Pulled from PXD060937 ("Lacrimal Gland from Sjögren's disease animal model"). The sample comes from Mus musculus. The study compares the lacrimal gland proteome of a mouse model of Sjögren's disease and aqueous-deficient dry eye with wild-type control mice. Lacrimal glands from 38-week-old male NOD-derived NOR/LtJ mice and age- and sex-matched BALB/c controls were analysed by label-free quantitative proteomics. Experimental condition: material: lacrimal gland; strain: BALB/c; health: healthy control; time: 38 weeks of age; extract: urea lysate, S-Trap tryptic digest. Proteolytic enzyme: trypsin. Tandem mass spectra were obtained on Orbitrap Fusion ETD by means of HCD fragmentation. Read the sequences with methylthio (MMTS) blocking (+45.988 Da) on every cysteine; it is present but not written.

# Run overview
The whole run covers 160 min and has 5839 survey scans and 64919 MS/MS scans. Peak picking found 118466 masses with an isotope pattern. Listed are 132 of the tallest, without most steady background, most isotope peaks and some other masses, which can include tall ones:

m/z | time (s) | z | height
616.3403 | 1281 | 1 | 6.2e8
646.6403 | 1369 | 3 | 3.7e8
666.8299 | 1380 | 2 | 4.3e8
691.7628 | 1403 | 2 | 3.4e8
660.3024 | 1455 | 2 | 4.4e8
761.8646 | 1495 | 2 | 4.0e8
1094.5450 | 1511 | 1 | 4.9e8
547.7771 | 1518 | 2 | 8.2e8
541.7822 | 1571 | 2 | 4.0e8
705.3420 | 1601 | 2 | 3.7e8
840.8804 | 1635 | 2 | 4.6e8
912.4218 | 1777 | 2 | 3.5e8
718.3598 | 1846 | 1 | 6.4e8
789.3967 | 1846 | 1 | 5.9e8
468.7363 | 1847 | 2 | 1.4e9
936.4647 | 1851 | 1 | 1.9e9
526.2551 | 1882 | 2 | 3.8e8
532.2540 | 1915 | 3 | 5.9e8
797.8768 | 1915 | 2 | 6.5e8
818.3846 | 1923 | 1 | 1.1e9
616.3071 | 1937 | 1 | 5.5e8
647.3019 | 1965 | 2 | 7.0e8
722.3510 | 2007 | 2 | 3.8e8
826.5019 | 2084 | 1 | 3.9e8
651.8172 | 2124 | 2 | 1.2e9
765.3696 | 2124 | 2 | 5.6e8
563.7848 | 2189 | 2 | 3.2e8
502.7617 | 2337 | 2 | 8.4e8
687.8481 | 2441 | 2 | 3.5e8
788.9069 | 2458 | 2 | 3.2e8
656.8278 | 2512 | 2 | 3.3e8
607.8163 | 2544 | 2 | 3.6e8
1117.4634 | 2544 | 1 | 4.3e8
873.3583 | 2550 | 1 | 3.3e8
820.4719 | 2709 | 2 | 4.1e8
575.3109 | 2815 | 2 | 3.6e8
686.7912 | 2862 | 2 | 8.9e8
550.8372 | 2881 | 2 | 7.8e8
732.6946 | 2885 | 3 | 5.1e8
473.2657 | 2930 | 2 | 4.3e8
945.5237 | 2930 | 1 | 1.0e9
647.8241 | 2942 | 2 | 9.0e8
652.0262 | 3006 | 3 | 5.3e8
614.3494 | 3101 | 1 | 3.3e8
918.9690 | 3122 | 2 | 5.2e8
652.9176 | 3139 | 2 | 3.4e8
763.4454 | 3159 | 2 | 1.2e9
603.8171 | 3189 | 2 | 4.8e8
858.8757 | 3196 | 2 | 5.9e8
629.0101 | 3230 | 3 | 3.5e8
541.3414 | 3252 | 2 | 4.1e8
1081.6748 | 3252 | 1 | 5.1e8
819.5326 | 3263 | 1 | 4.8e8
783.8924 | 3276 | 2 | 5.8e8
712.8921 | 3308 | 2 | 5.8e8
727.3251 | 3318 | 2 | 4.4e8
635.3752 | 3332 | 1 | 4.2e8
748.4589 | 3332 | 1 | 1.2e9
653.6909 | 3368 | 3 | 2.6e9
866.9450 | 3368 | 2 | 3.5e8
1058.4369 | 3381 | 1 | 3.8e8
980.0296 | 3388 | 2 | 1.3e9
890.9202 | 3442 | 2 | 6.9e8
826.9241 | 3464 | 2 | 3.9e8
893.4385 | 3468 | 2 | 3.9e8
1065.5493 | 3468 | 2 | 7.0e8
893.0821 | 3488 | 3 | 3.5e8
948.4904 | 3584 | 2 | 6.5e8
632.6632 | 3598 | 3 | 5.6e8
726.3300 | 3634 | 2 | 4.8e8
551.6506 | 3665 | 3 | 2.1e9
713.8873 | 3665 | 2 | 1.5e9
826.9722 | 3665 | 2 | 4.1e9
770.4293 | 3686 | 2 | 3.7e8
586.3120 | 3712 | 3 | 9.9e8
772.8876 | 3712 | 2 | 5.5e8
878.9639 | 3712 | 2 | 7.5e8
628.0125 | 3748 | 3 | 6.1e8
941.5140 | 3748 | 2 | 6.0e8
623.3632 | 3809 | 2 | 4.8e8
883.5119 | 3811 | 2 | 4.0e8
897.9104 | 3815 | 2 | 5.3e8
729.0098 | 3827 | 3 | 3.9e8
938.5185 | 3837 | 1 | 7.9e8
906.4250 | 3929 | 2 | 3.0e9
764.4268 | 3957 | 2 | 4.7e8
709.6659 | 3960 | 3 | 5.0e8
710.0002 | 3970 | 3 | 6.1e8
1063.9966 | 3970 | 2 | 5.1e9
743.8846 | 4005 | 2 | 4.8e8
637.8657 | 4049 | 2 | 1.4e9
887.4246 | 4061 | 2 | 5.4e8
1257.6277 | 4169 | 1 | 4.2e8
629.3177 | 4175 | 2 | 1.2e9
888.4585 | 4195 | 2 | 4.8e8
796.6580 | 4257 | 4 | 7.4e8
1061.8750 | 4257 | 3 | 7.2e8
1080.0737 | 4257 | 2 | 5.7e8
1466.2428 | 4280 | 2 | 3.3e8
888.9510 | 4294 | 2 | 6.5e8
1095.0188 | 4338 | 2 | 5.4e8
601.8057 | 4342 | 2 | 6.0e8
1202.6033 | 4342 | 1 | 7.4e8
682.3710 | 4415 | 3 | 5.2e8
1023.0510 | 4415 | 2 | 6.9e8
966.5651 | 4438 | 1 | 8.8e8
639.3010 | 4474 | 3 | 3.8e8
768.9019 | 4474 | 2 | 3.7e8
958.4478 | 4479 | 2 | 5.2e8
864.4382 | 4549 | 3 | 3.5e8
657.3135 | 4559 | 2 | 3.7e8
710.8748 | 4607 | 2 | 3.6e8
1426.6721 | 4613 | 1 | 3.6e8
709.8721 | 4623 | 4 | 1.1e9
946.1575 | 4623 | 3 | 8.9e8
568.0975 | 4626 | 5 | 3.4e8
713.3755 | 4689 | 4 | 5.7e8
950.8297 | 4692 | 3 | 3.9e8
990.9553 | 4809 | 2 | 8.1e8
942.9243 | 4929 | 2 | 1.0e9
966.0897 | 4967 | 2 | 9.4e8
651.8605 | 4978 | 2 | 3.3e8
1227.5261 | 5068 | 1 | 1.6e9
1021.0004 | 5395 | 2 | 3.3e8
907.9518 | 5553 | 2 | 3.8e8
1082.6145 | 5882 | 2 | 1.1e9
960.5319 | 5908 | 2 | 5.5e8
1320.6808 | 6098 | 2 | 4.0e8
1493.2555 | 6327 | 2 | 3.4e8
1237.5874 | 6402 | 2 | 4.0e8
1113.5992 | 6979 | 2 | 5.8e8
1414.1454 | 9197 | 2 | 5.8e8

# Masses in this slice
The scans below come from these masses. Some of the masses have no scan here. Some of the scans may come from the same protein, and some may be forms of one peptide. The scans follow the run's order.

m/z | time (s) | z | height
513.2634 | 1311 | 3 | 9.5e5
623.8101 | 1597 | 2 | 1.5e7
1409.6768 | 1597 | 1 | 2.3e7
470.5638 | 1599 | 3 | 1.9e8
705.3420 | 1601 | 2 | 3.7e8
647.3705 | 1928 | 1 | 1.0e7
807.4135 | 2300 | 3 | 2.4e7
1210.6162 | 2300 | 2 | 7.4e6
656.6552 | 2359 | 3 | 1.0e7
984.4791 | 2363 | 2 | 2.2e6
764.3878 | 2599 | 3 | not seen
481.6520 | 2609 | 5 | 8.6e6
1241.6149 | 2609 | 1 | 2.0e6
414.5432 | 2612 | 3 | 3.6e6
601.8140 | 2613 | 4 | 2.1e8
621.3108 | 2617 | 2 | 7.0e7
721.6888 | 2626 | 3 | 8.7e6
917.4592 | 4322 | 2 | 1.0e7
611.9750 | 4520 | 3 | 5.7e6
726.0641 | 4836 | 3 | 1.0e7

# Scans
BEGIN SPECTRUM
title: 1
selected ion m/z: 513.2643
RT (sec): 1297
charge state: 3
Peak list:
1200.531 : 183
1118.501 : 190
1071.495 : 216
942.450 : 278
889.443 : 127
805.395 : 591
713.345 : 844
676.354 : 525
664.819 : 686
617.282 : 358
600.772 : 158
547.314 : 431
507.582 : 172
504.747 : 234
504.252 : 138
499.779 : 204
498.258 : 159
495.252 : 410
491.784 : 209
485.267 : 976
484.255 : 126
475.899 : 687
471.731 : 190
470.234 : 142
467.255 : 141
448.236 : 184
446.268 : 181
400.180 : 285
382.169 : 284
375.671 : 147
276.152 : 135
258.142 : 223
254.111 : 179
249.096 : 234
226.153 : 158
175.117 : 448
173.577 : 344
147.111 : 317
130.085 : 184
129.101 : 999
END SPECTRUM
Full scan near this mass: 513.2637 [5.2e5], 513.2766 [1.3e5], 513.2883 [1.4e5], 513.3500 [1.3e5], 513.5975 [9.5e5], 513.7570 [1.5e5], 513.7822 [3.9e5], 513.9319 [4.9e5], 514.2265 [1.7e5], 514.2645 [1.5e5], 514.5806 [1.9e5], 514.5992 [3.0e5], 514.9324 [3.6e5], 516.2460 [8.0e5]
Leading candidate: KYKPESDELTAEK (90%)
Fragment matches: y1+ (147.111); y2+ (276.152); y4+ (448.236); y10+ (1118.501); y1-H2O+ (129.101); y1-NH3+ (130.085); y2-H2O+ (258.142); p-NH3+++ (507.582)

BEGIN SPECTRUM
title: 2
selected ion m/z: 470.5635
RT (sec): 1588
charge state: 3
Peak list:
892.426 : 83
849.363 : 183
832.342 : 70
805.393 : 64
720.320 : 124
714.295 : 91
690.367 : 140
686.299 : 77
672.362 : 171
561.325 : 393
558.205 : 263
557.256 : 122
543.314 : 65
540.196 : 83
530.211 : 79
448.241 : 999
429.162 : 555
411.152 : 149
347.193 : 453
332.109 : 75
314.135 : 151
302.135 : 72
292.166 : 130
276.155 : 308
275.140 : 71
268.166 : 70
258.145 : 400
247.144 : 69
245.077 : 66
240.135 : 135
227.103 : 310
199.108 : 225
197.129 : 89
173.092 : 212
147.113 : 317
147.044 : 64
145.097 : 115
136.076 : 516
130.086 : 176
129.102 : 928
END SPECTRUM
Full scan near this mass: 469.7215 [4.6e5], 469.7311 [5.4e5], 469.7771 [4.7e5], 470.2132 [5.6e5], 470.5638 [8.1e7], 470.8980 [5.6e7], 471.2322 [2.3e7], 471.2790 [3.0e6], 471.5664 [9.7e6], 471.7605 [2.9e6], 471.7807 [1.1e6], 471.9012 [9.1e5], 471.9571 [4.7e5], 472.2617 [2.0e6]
Compared with scan 1, this peptide measures about 128.10 Da lighter. The peaks in common include scan 1's y1+, y2+ and y4+.
Leading candidate: YKPESDELTAEK (99%)
Fragment matches: y1+ (147.113); y2+ (276.155); y3+ (347.193); y4+ (448.241); y5+ (561.325); y6+ (690.367); y7+ (805.393); y8+ (892.426); b2+ (292.166); b6+ (720.320); b7+ (849.363); y1-H2O+ (129.102); y1-NH3+ (130.086); y2-H2O+ (258.145); y5-H2O+ (543.314); y6-H2O+ (672.362); b2-NH3+ (275.140); b7-NH3+ (832.342); internal TA-CO (145.097); internal TA (173.092); internal PE-CO (199.108); internal PE (227.103); internal DE (245.077); internal TAE (302.135); internal PES (314.135); internal ESD (332.109); internal PESD (429.162); internal PESDE (558.205); imm(Y) (136.076)

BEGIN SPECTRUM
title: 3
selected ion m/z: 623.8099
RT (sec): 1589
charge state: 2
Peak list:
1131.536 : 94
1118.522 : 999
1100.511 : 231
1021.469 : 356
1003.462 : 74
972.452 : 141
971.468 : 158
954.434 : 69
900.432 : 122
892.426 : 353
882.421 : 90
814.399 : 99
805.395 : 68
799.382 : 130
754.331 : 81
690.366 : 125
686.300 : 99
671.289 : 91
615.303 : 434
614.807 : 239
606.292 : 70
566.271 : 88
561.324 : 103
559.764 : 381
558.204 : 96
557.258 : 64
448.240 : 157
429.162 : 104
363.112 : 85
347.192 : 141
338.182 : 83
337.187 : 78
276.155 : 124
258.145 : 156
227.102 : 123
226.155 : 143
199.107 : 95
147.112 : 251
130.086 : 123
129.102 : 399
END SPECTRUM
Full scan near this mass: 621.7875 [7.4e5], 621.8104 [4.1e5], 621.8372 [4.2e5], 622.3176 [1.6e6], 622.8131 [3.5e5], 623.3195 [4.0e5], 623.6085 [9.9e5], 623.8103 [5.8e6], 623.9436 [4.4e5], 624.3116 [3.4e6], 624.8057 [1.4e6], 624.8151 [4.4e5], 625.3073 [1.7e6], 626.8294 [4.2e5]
Against scan 2, the neutral mass is about 163.06 Da lighter. The peaks in common include scan 2's y1+, y2+, y3+, y4+, y5+, y6+, y7+ and y8+. Moved by the same mass: that scan's b6+ to 557.258 (b5+ here), b7+ to 686.300 (b6+ here).
Leading candidate: KPESDELTAEK (99%)
Fragment matches: y1+ (147.112); y2+ (276.155); y3+ (347.192); y4+ (448.240); y5+ (561.324); y6+ (690.366); y7+ (805.395); y8+ (892.426); y9+ (1021.469); y10+ (1118.522); y10++ (559.764); b2+ (226.155); b5+ (557.258); b6+ (686.300); b7+ (799.382); b8+ (900.432); b9+ (971.468); b10+ (1100.511); y1-H2O+ (129.102); y1-NH3+ (130.086); y2-H2O+ (258.145); y9-H2O+ (1003.462); b3-H2O+ (337.187); b8-H2O+ (882.421); b9-NH3+ (954.434); p-H2O++ (614.807); p-NH3++ (615.303); internal PE-CO (199.107); internal PE (227.102); internal PESD (429.162); internal PESDE (558.204); internal PESDEL (671.289)

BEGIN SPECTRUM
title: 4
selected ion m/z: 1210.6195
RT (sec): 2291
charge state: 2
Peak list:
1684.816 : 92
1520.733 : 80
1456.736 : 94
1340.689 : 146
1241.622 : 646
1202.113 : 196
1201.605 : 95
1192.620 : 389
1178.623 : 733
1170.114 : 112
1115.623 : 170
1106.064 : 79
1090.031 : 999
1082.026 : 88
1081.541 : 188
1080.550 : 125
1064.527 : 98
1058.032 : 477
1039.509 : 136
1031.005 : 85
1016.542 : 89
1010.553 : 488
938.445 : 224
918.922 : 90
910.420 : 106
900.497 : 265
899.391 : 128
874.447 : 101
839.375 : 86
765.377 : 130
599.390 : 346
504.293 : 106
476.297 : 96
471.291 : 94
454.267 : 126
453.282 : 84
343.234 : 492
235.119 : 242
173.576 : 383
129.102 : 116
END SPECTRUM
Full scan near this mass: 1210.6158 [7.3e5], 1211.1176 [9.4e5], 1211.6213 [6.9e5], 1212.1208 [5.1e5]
Leading candidate: IKPHLM(+15.99)SQEVPEDWDKQPVK (90%)
Fragment matches: y3+ (343.234); y4+ (471.291); y5+ (599.390); y7+ (900.497); y10+ (1241.622); y11+ (1340.689); y14+ (1684.816); y18++ (1090.031); b4+ (476.297); b9+ (1080.550); b13+ (1520.733); b17++ (1039.509); y1-H2O+ (129.102); y4-H2O+ (453.282); y4-NH3+ (454.267); y18-CH4SO++ (1058.032); b10-CH4SO+ (1115.623); b17-NH3++ (1031.005); p-CH4SO++ (1178.623); p-H2O++ (1201.605); p-NH3++ (1202.113); internal PH (235.119)

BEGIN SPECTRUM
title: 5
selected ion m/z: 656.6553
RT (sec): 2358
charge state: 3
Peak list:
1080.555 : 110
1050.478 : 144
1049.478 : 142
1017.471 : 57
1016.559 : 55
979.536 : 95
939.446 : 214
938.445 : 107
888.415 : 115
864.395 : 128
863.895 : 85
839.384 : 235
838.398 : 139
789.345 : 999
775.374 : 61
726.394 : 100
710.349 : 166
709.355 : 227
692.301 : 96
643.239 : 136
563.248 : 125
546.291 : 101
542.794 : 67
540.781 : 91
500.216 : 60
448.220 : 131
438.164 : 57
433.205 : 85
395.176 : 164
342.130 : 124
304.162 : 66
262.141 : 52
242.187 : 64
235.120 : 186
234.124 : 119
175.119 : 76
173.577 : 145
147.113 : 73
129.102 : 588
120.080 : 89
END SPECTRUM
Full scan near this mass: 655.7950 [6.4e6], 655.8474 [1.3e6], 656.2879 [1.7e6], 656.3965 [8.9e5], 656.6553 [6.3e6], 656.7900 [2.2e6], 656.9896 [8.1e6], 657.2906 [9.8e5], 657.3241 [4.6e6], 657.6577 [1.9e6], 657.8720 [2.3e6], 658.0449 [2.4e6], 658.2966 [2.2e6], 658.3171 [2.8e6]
Compared with scan 4, the neutral mass is about 452.28 Da lighter. Recurring here: scan 4's b9+. Shifted by that mass, divided by the ion's charge: scan 4's y5+ to 147.113 (y1+ here), y7+ to 448.220 (y3+ here), y10+ to 789.345 (y6+ here), y11+ to 888.415 (y7+ here), y18++ to 863.895 (y14++ here).
Leading candidate: IKPHLM(+15.99)SQEVPEDWDK (99%)
Fragment matches: y1+ (147.113); y2+ (262.141); y3+ (448.220); y4+ (563.248); y6+ (789.345); y6++ (395.176); y7+ (888.415); y14++ (863.895); b2+ (242.187); b9+ (1080.555); b9++ (540.781); y1-H2O+ (129.102); b9-CH4SO+ (1016.559); internal PED (342.130); internal PEDWD (643.239); y14++ 13C (864.395)
Looks chimeric with: EDQTEYLEER/2 at m/z 656.29, with y1+ (175.119); y2+ (304.162); y3+ (433.205); y4+ (546.291); y5+ (709.355); y6+ (838.398); y7+ (939.446)

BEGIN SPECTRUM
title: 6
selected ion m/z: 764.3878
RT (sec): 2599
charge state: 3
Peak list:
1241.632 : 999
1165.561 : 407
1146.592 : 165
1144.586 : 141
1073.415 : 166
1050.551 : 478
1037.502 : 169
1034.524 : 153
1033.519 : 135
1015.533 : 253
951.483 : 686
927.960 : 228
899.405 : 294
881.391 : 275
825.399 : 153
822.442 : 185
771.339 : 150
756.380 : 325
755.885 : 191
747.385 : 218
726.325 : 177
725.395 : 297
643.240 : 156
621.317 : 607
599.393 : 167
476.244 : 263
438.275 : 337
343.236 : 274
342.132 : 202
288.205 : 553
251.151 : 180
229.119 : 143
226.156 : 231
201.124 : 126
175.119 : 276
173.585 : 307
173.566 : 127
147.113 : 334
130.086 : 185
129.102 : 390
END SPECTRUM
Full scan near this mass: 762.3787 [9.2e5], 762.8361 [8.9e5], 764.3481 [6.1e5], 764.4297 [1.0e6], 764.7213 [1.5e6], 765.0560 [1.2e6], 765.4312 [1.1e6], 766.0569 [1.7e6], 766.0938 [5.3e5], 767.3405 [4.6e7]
Against scan 4, the neutral mass is about 129.08 Da lighter. Shared peaks include scan 4's y3+, y5+ and y10+. Shifted by that mass: scan 4's b9+ to 951.483 (b8+ here).
Leading candidate: KPHLMSQEVPEDWDKQPVK (99%)
Fragment matches: y1+ (147.113); y3+ (343.236); y5+ (599.393); y8+ (1015.533); y9+ (1144.586); y10+ (1241.632); y10++ (621.317); y17++ (1033.519); b2+ (226.156); b7+ (822.442); b8+ (951.483); b8++ (476.244); b9+ (1050.551); y1-H2O+ (129.102); y1-NH3+ (130.086); internal EV-CO (201.124); internal EV (229.119); internal HL (251.151); internal PED (342.132); internal PEDWD (643.240); internal PEDWDK (771.339)

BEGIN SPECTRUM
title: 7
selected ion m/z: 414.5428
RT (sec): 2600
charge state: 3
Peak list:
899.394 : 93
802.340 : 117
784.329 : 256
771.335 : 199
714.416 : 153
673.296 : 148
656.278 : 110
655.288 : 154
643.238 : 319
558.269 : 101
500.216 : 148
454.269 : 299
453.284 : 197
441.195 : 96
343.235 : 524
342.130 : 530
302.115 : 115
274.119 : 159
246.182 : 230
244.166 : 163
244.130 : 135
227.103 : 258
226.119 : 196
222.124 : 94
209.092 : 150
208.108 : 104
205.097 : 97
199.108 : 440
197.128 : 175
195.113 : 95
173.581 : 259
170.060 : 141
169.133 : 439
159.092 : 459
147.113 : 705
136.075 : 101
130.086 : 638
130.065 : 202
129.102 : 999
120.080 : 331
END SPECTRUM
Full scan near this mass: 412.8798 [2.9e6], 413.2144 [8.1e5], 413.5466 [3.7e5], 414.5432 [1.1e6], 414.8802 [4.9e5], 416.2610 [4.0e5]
Leading candidate: PEDWDKQPVK (99%)
Fragment matches: y1+ (147.113); y2+ (246.182); y3+ (343.235); y6+ (714.416); b2+ (227.103); b3+ (342.130); b5+ (643.238); b6+ (771.335); b7+ (899.394); y1-H2O+ (129.102); y1-NH3+ (130.086); y4-H2O+ (453.284); y4-NH3+ (454.269); b2-H2O+ (209.092); b7-H2O++ (441.195); a2+ (199.108); internal PV-CO (169.133); internal PV (197.128); internal QP (226.119); internal DK (244.130); internal DW-CO (274.119); internal DW (302.115); internal WDKQ (558.269); imm(W) (159.092)

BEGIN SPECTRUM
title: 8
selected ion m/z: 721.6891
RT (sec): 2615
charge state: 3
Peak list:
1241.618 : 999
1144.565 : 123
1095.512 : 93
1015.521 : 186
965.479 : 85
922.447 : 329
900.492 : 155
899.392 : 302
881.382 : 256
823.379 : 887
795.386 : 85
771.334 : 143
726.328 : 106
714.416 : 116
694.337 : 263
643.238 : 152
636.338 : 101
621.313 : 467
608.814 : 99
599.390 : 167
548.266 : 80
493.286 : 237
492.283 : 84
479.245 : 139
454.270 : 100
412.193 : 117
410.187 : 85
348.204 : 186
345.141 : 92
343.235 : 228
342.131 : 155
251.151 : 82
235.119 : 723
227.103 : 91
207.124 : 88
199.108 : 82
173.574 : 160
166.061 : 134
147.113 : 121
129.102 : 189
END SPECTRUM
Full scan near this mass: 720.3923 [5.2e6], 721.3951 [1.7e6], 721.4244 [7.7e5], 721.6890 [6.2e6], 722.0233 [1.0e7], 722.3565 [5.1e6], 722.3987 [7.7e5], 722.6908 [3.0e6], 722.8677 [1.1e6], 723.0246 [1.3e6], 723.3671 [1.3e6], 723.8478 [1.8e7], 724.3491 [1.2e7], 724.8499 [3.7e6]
Relative to scan 6, this peptide measures about 128.10 Da lighter. Recurring here: that scan's y1+, y3+, y5+, y8+, y9+, y10+ and y10++. Shifted by that mass, divided by the ion's charge: that scan's b7+ to 694.337 (b6+ here), b8+ to 823.379 (b7+ here), b8++ to 412.193 (b7++ here), b9+ to 922.447 (b8+ here).
Leading candidate: PHLMSQEVPEDWDKQPVK (99%)
Fragment matches: y1+ (147.113); y3+ (343.235); y5+ (599.390); y6+ (714.416); y7+ (900.492); y8+ (1015.521); y9+ (1144.565); y10+ (1241.618); y10++ (621.313); b2+ (235.119); b3+ (348.204); b4+ (479.245); b6+ (694.337); b7+ (823.379); b7++ (412.193); b8+ (922.447); y1-H2O+ (129.102); y4-NH3+ (454.270); b5-H2O+ (548.266); a2+ (207.124); a7+ (795.386); internal PE-CO (199.108); internal PE (227.103); internal HL (251.151); internal PED (342.131); internal SQE (345.141); internal PEDWD (643.238); internal PEDWDK (771.334)

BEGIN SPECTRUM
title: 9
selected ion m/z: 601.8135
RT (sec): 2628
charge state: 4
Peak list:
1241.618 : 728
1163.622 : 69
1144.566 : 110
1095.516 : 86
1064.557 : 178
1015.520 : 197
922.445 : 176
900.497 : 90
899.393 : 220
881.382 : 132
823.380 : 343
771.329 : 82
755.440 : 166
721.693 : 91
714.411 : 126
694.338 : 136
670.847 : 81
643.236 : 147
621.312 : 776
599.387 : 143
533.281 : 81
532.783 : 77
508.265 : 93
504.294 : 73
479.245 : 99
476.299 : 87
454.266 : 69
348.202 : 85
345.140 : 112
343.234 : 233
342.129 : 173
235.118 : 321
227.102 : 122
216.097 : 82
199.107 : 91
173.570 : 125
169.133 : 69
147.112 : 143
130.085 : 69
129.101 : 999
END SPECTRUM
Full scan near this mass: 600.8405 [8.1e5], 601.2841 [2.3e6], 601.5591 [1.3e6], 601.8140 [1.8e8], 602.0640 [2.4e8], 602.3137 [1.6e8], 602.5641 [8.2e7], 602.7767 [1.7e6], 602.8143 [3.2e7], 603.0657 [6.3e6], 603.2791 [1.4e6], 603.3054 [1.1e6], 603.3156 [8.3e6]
Compared with scan 4, the neutral mass is about 16.00 Da lighter. The peaks in common include scan 4's b4+, y3+, y5+, y7+ and y10+. Shifted by that mass: scan 4's b9+ to 1064.557.
Leading candidate: IKPHLMSQEVPEDWDKQPVK (99%)
Fragment matches: y1+ (147.112); y3+ (343.234); y5+ (599.387); y6+ (714.411); y7+ (900.497); y8+ (1015.520); y8++ (508.265); y9+ (1144.566); y10+ (1241.618); y10++ (621.312); y11++ (670.847); y18+++ (721.693); b4+ (476.299); b9+ (1064.557); b9++ (532.783); b10+ (1163.622); y1-H2O+ (129.101); y1-NH3+ (130.085); y4-NH3+ (454.266); internal PE-CO (199.107); internal SQ (216.097); internal PE (227.102); internal PH (235.118); internal PED (342.129); internal SQE (345.140); internal PHL (348.202); internal PHLM (479.245); internal PEDWD (643.236); internal PHLMSQ (694.338); internal PEDWDK (771.329); b9++ 13C (533.281)

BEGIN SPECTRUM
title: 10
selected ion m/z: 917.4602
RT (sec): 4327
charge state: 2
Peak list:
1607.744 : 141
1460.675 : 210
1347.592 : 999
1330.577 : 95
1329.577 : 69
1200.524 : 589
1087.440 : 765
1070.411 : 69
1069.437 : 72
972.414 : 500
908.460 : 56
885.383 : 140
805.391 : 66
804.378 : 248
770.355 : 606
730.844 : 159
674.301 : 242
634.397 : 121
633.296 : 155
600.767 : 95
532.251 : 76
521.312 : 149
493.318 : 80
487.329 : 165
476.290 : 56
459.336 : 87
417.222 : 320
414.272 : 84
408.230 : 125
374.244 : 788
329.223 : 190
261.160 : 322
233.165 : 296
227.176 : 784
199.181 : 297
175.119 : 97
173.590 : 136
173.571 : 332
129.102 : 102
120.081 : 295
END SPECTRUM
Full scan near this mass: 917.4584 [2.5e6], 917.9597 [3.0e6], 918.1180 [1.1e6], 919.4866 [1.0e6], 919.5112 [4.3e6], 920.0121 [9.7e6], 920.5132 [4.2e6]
Leading candidate: ILFIFIDSDHTDNQR (99%)
Fragment matches: y1+ (175.119); y3+ (417.222); y4+ (532.251); y5+ (633.296); y6+ (770.355); y7+ (885.383); y8+ (972.414); y9+ (1087.440); y10+ (1200.524); y10++ (600.767); y11+ (1347.592); y11++ (674.301); y12+ (1460.675); y12++ (730.844); y13+ (1607.744); y13++ (804.378); b2+ (227.176); b3+ (374.244); b4+ (487.329); b5+ (634.397); y9-H2O+ (1069.437); y9-NH3+ (1070.411); y11-H2O+ (1329.577); y11-NH3+ (1330.577); a2+ (199.181); a4+ (459.336); p-H2O++ (908.460); internal LF-CO (233.165); internal LF (261.160); internal FIF (408.230); internal LFIF (521.312); imm(F) (120.081)

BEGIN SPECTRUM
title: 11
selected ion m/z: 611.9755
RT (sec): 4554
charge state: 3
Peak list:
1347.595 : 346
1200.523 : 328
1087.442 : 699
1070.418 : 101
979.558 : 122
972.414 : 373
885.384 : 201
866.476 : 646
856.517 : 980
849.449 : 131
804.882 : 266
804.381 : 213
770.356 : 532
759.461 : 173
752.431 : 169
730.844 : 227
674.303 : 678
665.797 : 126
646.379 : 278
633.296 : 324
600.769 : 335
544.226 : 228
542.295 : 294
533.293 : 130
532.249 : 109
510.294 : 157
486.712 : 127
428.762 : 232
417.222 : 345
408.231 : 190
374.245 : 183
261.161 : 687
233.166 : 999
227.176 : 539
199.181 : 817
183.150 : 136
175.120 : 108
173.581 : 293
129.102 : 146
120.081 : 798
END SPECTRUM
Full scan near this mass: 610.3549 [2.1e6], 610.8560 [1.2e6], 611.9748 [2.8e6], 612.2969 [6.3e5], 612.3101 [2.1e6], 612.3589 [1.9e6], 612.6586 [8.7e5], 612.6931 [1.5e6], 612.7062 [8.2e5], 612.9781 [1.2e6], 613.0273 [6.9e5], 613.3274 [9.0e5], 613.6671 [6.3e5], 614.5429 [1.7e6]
The same neutral mass as scan 10, in a different charge state, but 4 min later. The peaks in common include scan 10's y8+, y9+, y10+, y10++, y11+, y11++, y12++ and y13++.
Leading candidate: ILFIFIDSDHTDNQR (99%)
Fragment matches: y1+ (175.120); y3+ (417.222); y4+ (532.249); y5+ (633.296); y6+ (770.356); y7+ (885.384); y8+ (972.414); y8++ (486.712); y9+ (1087.442); y9++ (544.226); y10+ (1200.523); y10++ (600.769); y11+ (1347.595); y11++ (674.303); y12++ (730.844); y13++ (804.381); b2+ (227.176); b3+ (374.245); y9-NH3+ (1070.418); a2+ (199.181); internal LF-CO (233.166); internal LF (261.161); internal FIF (408.231); imm(F) (120.081); y13++ 13C (804.882)
Looks chimeric with: KEGGLGPLNIPLLADVTK/3 at m/z 612.36, with y5+ (533.293); b6+ (542.295); y6+ (646.379); b8+ (752.431); y7+ (759.461); y8+ (856.517); b9+ (866.476); b10+ (979.558)

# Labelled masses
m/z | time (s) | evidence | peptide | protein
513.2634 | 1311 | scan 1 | KYKPESDELTAEK | P4hb
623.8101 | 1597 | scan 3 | KPESDELTAEK | P4hb
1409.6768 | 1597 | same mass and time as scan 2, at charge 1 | YKPESDELTAEK | P4hb
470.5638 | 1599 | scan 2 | YKPESDELTAEK | P4hb
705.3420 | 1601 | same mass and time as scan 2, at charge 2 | YKPESDELTAEK | P4hb
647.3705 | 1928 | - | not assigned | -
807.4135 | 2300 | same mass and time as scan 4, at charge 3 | IKPHLM(+15.99)SQEVPEDWDKQPVK | P4hb
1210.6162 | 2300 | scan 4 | IKPHLM(+15.99)SQEVPEDWDKQPVK | P4hb
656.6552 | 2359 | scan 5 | IKPHLM(+15.99)SQEVPEDWDK | P4hb
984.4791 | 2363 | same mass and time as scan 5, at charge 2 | IKPHLM(+15.99)SQEVPEDWDK | P4hb
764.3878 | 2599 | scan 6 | KPHLMSQEVPEDWDKQPVK | P4hb
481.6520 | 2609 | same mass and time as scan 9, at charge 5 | IKPHLMSQEVPEDWDKQPVK | P4hb
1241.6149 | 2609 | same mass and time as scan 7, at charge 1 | PEDWDKQPVK | P4hb
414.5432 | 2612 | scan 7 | PEDWDKQPVK | P4hb
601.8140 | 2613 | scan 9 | IKPHLMSQEVPEDWDKQPVK | P4hb
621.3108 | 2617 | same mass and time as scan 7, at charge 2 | PEDWDKQPVK | P4hb
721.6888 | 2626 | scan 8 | PHLMSQEVPEDWDKQPVK | P4hb
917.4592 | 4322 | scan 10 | ILFIFIDSDHTDNQR | P4hb
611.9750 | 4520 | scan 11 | ILFIFIDSDHTDNQR | P4hb
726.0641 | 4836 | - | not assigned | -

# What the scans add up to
- Scans 1, 2, 3, 4, 5, 6, 7, 8, 9, 10 and 11: 9 peptides of Protein disulfide-isomerase (P4hb, P09103). These scans cover residues 288-302, 328-340 and 353-372 of its 509 residues.